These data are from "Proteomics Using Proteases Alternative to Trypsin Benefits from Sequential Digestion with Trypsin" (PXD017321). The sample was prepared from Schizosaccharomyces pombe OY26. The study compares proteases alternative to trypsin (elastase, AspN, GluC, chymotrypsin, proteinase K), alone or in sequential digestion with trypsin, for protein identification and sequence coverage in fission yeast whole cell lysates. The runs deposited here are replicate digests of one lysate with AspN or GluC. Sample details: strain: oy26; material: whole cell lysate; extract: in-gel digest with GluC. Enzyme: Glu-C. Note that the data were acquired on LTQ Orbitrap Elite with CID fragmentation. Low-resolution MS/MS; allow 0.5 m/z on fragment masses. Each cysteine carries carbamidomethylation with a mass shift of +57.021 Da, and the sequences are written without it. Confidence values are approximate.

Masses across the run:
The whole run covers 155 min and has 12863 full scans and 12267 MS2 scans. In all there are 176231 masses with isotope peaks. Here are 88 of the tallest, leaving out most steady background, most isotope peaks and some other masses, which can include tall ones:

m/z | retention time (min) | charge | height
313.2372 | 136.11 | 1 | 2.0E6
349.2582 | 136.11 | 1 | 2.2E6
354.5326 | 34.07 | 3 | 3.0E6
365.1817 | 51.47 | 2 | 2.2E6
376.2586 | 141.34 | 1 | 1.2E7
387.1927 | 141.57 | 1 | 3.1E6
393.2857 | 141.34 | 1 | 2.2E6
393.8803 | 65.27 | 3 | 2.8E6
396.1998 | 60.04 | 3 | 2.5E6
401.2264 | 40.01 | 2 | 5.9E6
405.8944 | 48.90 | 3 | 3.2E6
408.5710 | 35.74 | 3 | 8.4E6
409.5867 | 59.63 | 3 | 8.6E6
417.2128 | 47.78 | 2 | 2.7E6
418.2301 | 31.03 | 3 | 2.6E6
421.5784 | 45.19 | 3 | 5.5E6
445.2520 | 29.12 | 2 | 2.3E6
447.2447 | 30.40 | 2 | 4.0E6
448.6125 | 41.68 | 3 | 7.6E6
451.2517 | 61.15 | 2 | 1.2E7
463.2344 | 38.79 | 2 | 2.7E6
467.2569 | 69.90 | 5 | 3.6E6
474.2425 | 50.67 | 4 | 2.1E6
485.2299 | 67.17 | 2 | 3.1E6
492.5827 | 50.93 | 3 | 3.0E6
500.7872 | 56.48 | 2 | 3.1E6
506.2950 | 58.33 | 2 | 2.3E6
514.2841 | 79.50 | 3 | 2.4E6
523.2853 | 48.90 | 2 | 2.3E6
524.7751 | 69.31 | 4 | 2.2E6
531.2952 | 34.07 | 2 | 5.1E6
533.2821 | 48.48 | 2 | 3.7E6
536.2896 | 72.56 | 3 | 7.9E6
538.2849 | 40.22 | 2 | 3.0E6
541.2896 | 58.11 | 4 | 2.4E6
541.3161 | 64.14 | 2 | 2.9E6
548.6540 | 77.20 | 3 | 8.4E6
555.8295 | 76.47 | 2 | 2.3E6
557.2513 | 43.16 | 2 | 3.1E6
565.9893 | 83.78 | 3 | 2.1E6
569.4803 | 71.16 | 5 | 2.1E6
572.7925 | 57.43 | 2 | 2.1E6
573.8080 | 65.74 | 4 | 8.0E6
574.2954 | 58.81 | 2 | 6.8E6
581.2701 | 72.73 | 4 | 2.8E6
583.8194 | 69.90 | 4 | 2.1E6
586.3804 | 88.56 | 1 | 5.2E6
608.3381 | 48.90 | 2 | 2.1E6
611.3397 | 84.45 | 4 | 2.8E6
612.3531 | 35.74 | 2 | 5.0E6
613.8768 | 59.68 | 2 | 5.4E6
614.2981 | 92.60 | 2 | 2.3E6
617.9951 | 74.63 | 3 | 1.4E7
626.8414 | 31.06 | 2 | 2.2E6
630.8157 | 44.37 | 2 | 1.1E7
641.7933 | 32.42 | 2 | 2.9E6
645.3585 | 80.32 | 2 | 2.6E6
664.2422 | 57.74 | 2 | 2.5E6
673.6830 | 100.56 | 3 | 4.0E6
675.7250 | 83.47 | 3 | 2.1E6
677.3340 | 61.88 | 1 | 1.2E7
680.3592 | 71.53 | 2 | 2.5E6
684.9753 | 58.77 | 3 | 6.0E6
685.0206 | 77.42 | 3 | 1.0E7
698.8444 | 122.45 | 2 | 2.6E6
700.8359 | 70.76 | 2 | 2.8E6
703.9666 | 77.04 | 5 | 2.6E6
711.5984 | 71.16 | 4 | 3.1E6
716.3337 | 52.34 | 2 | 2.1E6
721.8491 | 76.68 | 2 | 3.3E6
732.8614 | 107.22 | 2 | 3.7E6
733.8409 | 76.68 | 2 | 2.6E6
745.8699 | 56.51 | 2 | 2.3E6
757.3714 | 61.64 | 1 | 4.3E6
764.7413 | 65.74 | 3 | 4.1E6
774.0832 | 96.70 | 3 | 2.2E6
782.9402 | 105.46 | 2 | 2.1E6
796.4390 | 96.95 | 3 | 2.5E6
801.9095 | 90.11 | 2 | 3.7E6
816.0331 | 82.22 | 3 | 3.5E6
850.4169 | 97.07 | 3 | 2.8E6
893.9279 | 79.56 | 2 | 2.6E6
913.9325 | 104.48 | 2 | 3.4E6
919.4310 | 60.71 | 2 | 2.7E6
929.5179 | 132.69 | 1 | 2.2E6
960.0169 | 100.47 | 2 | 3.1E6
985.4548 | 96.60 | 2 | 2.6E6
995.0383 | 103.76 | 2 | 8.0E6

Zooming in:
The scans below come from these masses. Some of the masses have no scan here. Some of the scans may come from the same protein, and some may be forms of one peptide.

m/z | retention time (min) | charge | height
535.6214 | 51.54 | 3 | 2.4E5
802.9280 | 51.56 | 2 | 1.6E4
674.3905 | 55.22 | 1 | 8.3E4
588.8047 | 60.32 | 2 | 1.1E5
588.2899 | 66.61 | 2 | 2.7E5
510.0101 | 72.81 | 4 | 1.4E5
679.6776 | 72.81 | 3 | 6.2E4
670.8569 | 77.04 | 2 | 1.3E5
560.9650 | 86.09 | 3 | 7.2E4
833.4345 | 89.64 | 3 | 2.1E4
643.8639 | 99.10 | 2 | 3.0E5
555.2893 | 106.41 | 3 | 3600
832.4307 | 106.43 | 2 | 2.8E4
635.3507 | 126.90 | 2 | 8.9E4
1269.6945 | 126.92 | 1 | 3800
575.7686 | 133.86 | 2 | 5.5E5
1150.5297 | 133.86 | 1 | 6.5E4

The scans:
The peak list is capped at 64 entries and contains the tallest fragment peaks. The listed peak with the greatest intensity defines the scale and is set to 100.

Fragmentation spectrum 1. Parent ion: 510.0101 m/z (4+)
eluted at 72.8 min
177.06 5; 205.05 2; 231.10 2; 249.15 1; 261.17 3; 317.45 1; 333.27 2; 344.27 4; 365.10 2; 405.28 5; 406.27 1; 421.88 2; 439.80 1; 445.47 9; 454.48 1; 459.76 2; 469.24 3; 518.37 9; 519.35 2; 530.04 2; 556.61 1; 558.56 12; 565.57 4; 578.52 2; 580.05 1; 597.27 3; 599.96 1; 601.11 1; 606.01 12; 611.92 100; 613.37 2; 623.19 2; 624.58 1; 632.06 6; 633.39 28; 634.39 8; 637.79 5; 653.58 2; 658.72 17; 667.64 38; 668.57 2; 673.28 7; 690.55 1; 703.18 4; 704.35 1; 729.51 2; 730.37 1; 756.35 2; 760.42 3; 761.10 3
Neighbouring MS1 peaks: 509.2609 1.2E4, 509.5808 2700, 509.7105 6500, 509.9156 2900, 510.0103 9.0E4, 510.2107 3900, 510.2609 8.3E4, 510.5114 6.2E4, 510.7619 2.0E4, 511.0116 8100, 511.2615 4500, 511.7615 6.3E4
Peptide call: GFCSKLADRLNAADIRTE, almost certain
Protein: Putative proline--tRNA ligase C19C7.06 (prs1, O60155)
Fragment assignments:
m/z 177.06: a2
m/z 205.05: b2
m/z 405.28: y3
m/z 406.27: y3 iso1
m/z 445.47: y8²⁺ or b12³⁺
m/z 518.37: y4
m/z 519.35: y4 iso1
m/z 558.56: y15³⁺
m/z 611.92: y16³⁺
m/z 632.06: b11²⁺
m/z 633.39: y5
m/z 634.39: y5 iso1
m/z 667.64: b12²⁺
m/z 703.18: b13²⁺
m/z 729.51: y13²⁺
m/z 760.42: b14²⁺

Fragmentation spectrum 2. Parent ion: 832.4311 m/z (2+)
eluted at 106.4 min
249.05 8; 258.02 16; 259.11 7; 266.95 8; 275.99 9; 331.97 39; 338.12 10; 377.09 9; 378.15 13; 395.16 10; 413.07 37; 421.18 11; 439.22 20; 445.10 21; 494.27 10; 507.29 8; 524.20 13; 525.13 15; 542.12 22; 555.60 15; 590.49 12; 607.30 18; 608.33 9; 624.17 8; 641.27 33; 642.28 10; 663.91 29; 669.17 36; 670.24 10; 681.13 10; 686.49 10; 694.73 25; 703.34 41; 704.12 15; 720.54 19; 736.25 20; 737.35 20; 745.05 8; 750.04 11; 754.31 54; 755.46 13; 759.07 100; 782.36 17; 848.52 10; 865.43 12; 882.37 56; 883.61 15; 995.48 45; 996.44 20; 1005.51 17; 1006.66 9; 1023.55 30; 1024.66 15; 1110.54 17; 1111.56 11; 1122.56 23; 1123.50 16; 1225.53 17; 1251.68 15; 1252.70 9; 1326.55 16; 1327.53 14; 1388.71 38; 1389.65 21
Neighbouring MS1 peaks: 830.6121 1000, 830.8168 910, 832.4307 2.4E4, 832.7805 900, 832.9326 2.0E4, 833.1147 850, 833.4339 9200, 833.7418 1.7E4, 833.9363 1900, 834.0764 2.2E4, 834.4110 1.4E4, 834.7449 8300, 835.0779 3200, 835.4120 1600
Peptide call: (pyro)-QLITDDLKLVEHQE, almost certain
Protein: Putative proline--tRNA ligase C19C7.06 (prs1, O60155)
Fragment assignments:
m/z 258.02: y2-H2O
m/z 275.99: y2
m/z 338.12: b3
m/z 395.16: y3-H2O
m/z 413.07: y3
m/z 421.18: b4-H2O
m/z 439.22: b4
m/z 524.20: y4-H2O
m/z 525.13: y4-NH3
m/z 542.12: y4
m/z 624.17: y5-NH3
m/z 641.27: y5
m/z 642.28: y5 iso1
m/z 663.91: y11²⁺
m/z 669.17: b6
m/z 670.24: b6 iso1
m/z 720.54: y12²⁺
m/z 754.31: y6
m/z 755.46: y6 iso1
m/z 759.07: b13²⁺
m/z 782.36: b7
m/z 865.43: y7-NH3
m/z 882.37: y7
m/z 995.48: y8
m/z 996.44: y8 iso1
m/z 1005.51: b9-H2O
m/z 1006.66: b9-H2O iso1
m/z 1023.55: b9
m/z 1024.66: b9 iso1
m/z 1110.54: y9
m/z 1111.56: y9 iso1
m/z 1122.56: b10
m/z 1123.50: b10 iso1
m/z 1225.53: y10
m/z 1251.68: b11
m/z 1252.70: b11 iso1
m/z 1326.55: y11
m/z 1327.53: y11 iso1
m/z 1388.71: b12
m/z 1389.65: b12 iso1

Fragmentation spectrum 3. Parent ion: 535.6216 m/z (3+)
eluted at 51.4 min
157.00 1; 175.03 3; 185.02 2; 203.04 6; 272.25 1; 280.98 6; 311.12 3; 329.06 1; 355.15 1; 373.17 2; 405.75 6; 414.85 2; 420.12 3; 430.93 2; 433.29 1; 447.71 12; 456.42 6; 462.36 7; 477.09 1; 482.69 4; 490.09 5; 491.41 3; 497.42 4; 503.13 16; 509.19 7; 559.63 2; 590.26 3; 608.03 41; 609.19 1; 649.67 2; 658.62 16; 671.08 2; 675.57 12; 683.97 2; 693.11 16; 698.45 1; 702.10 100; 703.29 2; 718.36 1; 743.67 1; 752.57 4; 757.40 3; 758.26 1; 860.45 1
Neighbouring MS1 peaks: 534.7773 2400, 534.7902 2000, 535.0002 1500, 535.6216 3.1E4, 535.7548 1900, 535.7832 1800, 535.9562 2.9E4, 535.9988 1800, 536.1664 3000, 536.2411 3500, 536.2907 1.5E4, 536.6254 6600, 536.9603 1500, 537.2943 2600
Peptide call: TTSTPSGIAAKAVGSKE, almost certain
Protein: Putative proline--tRNA ligase C19C7.06 (prs1, O60155)
Fragment assignments:
m/z 175.03: a2
m/z 185.02: b2-H2O
m/z 203.04: b2
m/z 405.75: y13³⁺
m/z 420.12: y4
m/z 590.26: y6
m/z 608.03: y13²⁺
m/z 658.62: y14²⁺
m/z 693.11: y15-H2O²⁺
m/z 702.10: y15²⁺
m/z 752.57: y16²⁺
m/z 860.45: y9

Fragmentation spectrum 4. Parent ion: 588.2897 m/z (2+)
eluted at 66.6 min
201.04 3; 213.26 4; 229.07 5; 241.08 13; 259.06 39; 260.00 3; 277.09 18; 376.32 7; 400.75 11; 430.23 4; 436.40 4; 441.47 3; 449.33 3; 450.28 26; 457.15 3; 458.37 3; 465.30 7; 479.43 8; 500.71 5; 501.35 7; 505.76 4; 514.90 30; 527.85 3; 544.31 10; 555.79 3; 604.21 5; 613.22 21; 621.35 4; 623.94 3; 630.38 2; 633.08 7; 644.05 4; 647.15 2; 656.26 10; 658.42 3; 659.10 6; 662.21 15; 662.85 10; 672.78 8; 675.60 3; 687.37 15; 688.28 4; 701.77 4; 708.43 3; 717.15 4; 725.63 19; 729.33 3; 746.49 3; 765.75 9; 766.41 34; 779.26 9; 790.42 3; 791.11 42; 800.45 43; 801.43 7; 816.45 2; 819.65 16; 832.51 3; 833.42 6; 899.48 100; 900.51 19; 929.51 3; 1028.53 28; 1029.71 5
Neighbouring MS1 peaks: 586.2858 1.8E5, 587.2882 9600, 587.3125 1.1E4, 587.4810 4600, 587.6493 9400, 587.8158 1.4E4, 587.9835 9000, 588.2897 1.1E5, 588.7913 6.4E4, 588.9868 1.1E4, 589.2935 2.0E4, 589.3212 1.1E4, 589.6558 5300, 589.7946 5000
Peptide call: ARMAAADLVEE, almost certain
Protein: Putative proline--tRNA ligase C19C7.06 (prs1, O60155)
Fragment assignments:
m/z 259.06: y2-H2O
m/z 277.09: y2
m/z 376.32: y3
m/z 400.75: b8²⁺
m/z 430.23: b4
m/z 450.28: b9²⁺
m/z 501.35: b5
m/z 514.90: b10²⁺
m/z 604.21: y5
m/z 687.37: b7
m/z 688.28: b7 iso1
m/z 746.49: y7
m/z 800.45: b8
m/z 801.43: b8 iso1
m/z 899.48: b9
m/z 900.51: b9 iso1
m/z 1028.53: b10
m/z 1029.71: b10 iso1

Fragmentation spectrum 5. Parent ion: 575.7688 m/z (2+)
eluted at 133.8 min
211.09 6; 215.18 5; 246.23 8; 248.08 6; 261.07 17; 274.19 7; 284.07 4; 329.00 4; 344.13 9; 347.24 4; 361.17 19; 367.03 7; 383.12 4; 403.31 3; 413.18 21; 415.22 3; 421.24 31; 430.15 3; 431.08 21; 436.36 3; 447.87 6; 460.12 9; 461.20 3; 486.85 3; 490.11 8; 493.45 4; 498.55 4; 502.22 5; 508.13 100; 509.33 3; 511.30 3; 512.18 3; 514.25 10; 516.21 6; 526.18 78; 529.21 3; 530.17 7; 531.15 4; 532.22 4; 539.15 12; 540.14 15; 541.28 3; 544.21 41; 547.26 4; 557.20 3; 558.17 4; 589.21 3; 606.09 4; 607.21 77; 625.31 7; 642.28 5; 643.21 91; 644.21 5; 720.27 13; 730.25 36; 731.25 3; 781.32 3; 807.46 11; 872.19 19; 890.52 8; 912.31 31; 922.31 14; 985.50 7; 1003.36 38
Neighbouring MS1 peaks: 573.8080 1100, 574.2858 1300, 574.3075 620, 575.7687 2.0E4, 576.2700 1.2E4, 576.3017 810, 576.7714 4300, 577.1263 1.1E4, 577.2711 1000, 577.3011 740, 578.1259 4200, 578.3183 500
Peptide call: (ac)-SVDSLVSCLE, almost certain
Protein: Putative proline--tRNA ligase C19C7.06 (prs1, O60155)
Fragment assignments:
m/z 211.09: b2-H2O
m/z 261.07: y2
m/z 344.13: b3
m/z 413.18: b4-H2O
m/z 421.24: y3
m/z 431.08: b4
m/z 490.11: y4-H2O
m/z 508.13: y4
m/z 509.33: y4 iso1
m/z 516.21: a5
m/z 526.18: b5-H2O
m/z 544.21: b5
m/z 589.21: y5-H2O
m/z 607.21: y5
m/z 625.31: b6-H2O
m/z 643.21: b6
m/z 644.21: b6 iso1
m/z 720.27: y6
m/z 730.25: b7
m/z 731.25: b7 iso1
m/z 807.46: y7
m/z 890.52: b8
m/z 922.31: y8
m/z 1003.36: b9

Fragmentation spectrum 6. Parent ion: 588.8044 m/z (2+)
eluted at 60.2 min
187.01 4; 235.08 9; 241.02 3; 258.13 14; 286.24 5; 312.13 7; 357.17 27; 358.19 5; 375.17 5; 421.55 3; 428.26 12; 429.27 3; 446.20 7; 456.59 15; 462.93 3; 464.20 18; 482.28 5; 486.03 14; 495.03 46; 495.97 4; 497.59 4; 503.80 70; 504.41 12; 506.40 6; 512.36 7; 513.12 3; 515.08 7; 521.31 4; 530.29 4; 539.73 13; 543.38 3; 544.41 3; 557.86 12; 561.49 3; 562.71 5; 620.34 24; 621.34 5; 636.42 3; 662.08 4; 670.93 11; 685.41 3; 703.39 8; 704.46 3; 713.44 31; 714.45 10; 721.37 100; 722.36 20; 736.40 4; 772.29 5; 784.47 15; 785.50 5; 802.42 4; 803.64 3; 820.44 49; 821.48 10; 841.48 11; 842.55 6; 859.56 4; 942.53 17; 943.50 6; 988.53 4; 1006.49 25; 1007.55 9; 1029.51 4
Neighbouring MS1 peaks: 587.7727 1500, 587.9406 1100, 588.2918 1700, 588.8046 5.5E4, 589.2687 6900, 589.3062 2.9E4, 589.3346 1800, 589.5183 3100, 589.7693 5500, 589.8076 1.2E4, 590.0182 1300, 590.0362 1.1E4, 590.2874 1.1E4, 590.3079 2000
Peptide call: VAWVTRAGTSE, almost certain
Protein: Putative proline--tRNA ligase C19C7.06 (prs1, O60155)
Fragment assignments:
m/z 235.08: y2
m/z 357.17: b3
m/z 358.19: b3 iso1
m/z 375.17: y4-H2O
m/z 428.26: a4
m/z 446.20: y5-H2O
m/z 464.20: y5
m/z 495.03: y9-H2O²⁺
m/z 503.80: y9²⁺
m/z 620.34: y6
m/z 621.34: y6 iso1
m/z 685.41: a6
m/z 703.39: y7-H2O
m/z 704.46: y7-H2O iso1
m/z 713.44: b6
m/z 714.45: b6 iso1
m/z 721.37: y7
m/z 722.36: y7 iso1
m/z 784.47: b7
m/z 785.50: b7 iso1
m/z 802.42: y8-H2O
m/z 820.44: y8
m/z 821.48: y8 iso1
m/z 841.48: b8
m/z 842.55: b8 iso1
m/z 942.53: b9
m/z 943.50: b9 iso1
m/z 988.53: y9-H2O
m/z 1006.49: y9
m/z 1007.55: y9 iso1
m/z 1029.51: b10

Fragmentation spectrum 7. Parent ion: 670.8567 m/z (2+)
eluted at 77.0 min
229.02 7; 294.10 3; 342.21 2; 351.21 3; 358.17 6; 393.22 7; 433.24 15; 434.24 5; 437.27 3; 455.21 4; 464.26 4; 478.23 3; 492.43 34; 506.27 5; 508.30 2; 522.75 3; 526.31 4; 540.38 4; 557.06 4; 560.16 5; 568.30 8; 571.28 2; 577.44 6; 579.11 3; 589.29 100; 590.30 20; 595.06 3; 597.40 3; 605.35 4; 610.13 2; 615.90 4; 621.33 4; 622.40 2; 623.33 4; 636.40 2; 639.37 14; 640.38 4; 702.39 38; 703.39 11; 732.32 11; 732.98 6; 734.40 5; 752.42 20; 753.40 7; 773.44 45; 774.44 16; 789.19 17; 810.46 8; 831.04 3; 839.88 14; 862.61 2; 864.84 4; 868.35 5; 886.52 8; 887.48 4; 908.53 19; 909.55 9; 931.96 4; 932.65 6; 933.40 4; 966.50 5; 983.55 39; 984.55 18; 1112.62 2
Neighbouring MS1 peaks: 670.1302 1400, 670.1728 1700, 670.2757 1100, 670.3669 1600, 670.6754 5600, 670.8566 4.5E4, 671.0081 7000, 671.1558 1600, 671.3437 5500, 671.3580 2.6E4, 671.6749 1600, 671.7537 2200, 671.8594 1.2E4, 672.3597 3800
Peptide call: LDEPIAIRPTSE, almost certain
Protein: Putative proline--tRNA ligase C19C7.06 (prs1, O60155)
Fragment assignments:
m/z 358.17: b3
m/z 433.24: y4
m/z 434.24: y4 iso1
m/z 437.27: b4-H2O
m/z 455.21: b4
m/z 492.43: y9²⁺
m/z 540.38: a5
m/z 568.30: b5
m/z 571.28: y5-H2O
m/z 589.29: y5
m/z 590.30: y5 iso1
m/z 621.33: b6-H2O
m/z 622.40: b6-H2O iso1
m/z 639.37: b6
m/z 640.38: b6 iso1
m/z 702.39: y6
m/z 703.39: y6 iso1
m/z 734.40: b7-H2O
m/z 752.42: b7
m/z 753.40: b7 iso1
m/z 773.44: y7
m/z 774.44: y7 iso1
m/z 886.52: y8
m/z 887.48: y8 iso1
m/z 908.53: b8
m/z 909.55: b8 iso1
m/z 966.50: y9-NH3
m/z 983.55: y9
m/z 984.55: y9 iso1
m/z 1112.62: y10

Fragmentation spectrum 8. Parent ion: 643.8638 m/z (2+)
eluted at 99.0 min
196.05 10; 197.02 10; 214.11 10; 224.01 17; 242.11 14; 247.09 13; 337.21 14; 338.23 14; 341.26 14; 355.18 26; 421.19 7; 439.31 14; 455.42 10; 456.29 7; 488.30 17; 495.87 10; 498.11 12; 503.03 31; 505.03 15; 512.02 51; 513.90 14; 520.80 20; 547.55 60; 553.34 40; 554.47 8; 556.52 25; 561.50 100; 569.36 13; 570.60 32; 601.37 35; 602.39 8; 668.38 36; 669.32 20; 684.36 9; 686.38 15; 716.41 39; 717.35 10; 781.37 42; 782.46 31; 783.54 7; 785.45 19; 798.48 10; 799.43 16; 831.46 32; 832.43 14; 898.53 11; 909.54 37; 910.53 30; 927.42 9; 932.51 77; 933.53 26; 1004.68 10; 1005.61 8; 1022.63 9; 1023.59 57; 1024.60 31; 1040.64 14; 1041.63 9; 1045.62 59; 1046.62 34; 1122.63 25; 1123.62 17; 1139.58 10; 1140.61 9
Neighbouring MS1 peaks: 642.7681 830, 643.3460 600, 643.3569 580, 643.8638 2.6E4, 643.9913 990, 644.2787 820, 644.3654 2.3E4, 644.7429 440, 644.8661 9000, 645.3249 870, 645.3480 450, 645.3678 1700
Peptide call: QLITDDLKLVE, almost certain
Protein: Putative proline--tRNA ligase C19C7.06 (prs1, O60155)
Fragment assignments:
m/z 214.11: a2
m/z 242.11: b2
m/z 247.09: y2
m/z 337.21: b3-H2O
m/z 338.23: b3-NH3
m/z 355.18: b3
m/z 439.31: b4-NH3
m/z 456.29: b4
m/z 488.30: y4
m/z 520.80: b9²⁺
m/z 553.34: b5-H2O
m/z 554.47: b5-H2O iso1
m/z 601.37: y5
m/z 602.39: y5 iso1
m/z 668.38: b6-H2O
m/z 686.38: b6
m/z 716.41: y6
m/z 717.35: y6 iso1
m/z 781.37: b7-H2O
m/z 799.43: b7
m/z 831.46: y7
m/z 832.43: y7 iso1
m/z 909.54: b8-H2O
m/z 927.42: b8
m/z 932.51: y8
m/z 933.53: y8 iso1
m/z 1022.63: b9-H2O
m/z 1023.59: b9-NH3
m/z 1024.60: b9-NH3 iso1
m/z 1040.64: b9
m/z 1041.63: b9 iso1
m/z 1045.62: y9
m/z 1046.62: y9 iso1
m/z 1122.63: b10-NH3
m/z 1123.62: b10-NH3 iso1
m/z 1139.58: b10

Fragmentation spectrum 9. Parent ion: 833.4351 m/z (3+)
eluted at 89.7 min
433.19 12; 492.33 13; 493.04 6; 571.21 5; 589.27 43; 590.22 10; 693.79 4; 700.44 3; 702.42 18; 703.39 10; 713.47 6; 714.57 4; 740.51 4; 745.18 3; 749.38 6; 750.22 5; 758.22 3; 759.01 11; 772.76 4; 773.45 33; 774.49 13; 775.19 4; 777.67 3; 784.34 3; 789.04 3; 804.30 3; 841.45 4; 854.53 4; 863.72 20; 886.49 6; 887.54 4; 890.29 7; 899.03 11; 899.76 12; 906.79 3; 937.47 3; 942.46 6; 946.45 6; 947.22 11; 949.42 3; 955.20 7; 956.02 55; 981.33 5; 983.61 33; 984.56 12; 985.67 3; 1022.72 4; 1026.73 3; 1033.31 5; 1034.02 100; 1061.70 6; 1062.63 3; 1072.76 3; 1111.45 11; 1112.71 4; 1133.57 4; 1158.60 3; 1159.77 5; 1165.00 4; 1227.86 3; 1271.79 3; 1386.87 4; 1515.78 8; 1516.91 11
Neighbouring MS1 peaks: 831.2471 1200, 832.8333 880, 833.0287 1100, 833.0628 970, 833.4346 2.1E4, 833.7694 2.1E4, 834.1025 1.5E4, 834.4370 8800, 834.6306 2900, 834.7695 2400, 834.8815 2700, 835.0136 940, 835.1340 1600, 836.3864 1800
Relative to scan 7, this peptide measures about 1157.58 Da heavier. The peaks in common include that scan's y4, y5, y6, y7, y8, y9, y9²⁺ and y10. Shifted by that mass: that scan's b3 to 1515.78 (b14 here).
Peptide call: VAWVTRAGTSELDEPIAIRPTSE, almost certain
Protein: Putative proline--tRNA ligase C19C7.06 (prs1, O60155)
Fragment assignments:
m/z 433.19: y4
m/z 492.33: y9²⁺
m/z 589.27: y5
m/z 590.22: y5 iso1
m/z 693.79: b13²⁺
m/z 702.42: y6
m/z 703.39: y6 iso1
m/z 713.47: b6
m/z 714.57: b6 iso1
m/z 773.45: y7
m/z 774.49: y7 iso1
m/z 841.45: b8
m/z 863.72: b16²⁺
m/z 886.49: y8
m/z 887.54: y8 iso1
m/z 899.03: b17²⁺
m/z 942.46: b9
m/z 983.61: y9
m/z 984.56: y9 iso1
m/z 1034.02: b19²⁺
m/z 1112.71: y10
m/z 1158.60: b11
m/z 1271.79: b12
m/z 1386.87: b13
m/z 1515.78: b14

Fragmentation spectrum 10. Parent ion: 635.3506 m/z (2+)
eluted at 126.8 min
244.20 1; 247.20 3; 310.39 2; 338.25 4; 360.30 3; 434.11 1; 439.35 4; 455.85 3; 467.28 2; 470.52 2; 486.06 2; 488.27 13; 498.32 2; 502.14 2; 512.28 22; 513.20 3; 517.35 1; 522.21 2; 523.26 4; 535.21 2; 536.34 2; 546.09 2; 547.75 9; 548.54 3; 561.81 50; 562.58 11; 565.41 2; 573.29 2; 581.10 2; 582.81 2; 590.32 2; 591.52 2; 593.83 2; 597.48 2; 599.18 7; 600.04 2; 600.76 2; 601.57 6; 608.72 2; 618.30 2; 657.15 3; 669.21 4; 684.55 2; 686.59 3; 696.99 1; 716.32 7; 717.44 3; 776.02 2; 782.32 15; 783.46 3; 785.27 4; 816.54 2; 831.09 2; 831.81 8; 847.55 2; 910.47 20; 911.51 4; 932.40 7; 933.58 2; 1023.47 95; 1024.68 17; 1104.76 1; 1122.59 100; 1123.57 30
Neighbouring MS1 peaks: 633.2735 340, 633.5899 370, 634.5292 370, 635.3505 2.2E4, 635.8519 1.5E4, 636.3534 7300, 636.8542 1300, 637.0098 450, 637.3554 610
Compared with scan 8, this peptide measures about 17.03 Da lighter. Recurring here: scan 8's y2, y4, y6 and y8. Moved by the same mass: that scan's b3 to 338.25, b4 to 439.35, b6 to 669.21, b7 to 782.32, b8 to 910.47.
Peptide call: (pyro)-QLITDDLKLVE, almost certain
Protein: Putative proline--tRNA ligase C19C7.06 (prs1, O60155)
Fragment assignments:
m/z 247.20: y2
m/z 338.25: b3
m/z 360.30: y3
m/z 439.35: b4
m/z 488.27: y4
m/z 512.28: b9²⁺
m/z 523.26: y9²⁺
m/z 536.34: b5-H2O
m/z 561.81: b10²⁺
m/z 669.21: b6
m/z 716.32: y6
m/z 717.44: y6 iso1
m/z 782.32: b7
m/z 783.46: b7 iso1
m/z 910.47: b8
m/z 911.51: b8 iso1
m/z 932.40: y8
m/z 933.58: y8 iso1
m/z 1023.47: b9
m/z 1122.59: b10
m/z 1123.57: b10 iso1

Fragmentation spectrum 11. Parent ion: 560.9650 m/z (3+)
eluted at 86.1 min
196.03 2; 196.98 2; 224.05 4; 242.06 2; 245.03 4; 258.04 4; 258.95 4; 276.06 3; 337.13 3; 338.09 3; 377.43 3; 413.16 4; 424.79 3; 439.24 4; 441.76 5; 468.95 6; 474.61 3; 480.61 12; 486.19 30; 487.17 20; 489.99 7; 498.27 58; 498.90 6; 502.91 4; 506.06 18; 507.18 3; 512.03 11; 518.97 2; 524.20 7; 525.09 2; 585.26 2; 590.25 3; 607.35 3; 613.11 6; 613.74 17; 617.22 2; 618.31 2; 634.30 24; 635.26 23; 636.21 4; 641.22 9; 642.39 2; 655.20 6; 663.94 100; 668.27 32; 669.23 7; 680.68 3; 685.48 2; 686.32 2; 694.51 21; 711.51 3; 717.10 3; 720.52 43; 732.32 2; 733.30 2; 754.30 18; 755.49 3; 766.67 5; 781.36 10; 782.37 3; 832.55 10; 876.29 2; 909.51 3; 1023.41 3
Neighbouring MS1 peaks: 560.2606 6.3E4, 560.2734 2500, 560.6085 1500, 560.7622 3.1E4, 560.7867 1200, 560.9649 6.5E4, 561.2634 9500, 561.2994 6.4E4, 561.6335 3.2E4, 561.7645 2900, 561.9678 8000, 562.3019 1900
Against scan 2, the neutral mass is about 17.03 Da heavier. Recurring here: scan 2's y2, y3, y5, y6, y11²⁺ and y12²⁺.
Peptide call: QLITDDLKLVEHQE, almost certain
Protein: Putative proline--tRNA ligase C19C7.06 (prs1, O60155)
Fragment assignments:
m/z 242.06: b2
m/z 276.06: y2
m/z 413.16: y3
m/z 439.24: b4-NH3
m/z 441.76: y7²⁺
m/z 480.61: y12³⁺
m/z 498.27: y8²⁺
m/z 512.03: b9-H2O²⁺ or b13³⁺
m/z 524.20: y4-H2O
m/z 525.09: y4-H2O iso1
m/z 613.74: y10²⁺
m/z 641.22: y5
m/z 642.39: y5 iso1
m/z 663.94: y11²⁺
m/z 668.27: b6-H2O
m/z 694.51: b12-H2O²⁺
m/z 720.52: y12²⁺
m/z 754.30: y6
m/z 755.49: y6 iso1
m/z 781.36: b7-H2O
m/z 782.37: b7-H2O iso1

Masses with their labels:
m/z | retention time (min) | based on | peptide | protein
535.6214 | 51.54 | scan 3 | TTSTPSGIAAKAVGSKE | prs1
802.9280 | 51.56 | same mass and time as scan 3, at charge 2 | TTSTPSGIAAKAVGSKE | prs1
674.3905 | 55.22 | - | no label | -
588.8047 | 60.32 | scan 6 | VAWVTRAGTSE | prs1
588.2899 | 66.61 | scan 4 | ARMAAADLVEE | prs1
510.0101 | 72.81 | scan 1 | GFCSKLADRLNAADIRTE | prs1
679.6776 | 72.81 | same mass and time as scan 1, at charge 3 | GFCSKLADRLNAADIRTE | prs1
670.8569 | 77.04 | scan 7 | LDEPIAIRPTSE | prs1
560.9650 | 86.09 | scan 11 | QLITDDLKLVEHQE | prs1
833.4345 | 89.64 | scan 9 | VAWVTRAGTSELDEPIAIRPTSE | prs1
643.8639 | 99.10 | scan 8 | QLITDDLKLVE | prs1
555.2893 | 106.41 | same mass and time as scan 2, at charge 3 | (pyro)-QLITDDLKLVEHQE | prs1
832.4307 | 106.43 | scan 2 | (pyro)-QLITDDLKLVEHQE | prs1
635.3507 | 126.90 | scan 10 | (pyro)-QLITDDLKLVE | prs1
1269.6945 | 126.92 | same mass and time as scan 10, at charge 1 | (pyro)-QLITDDLKLVE | prs1
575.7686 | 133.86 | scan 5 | (ac)-SVDSLVSCLE | prs1
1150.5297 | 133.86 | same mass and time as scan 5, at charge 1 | (ac)-SVDSLVSCLE | prs1

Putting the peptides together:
- Scans 1, 2, 3, 4, 5, 6, 7, 8, 9, 10 and 11: 9 peptides of Putative proline--tRNA ligase C19C7.06 (prs1, O60155). These scans cover residues 2-25, 73-100, 292-314 and 522-539 of its 716 residues.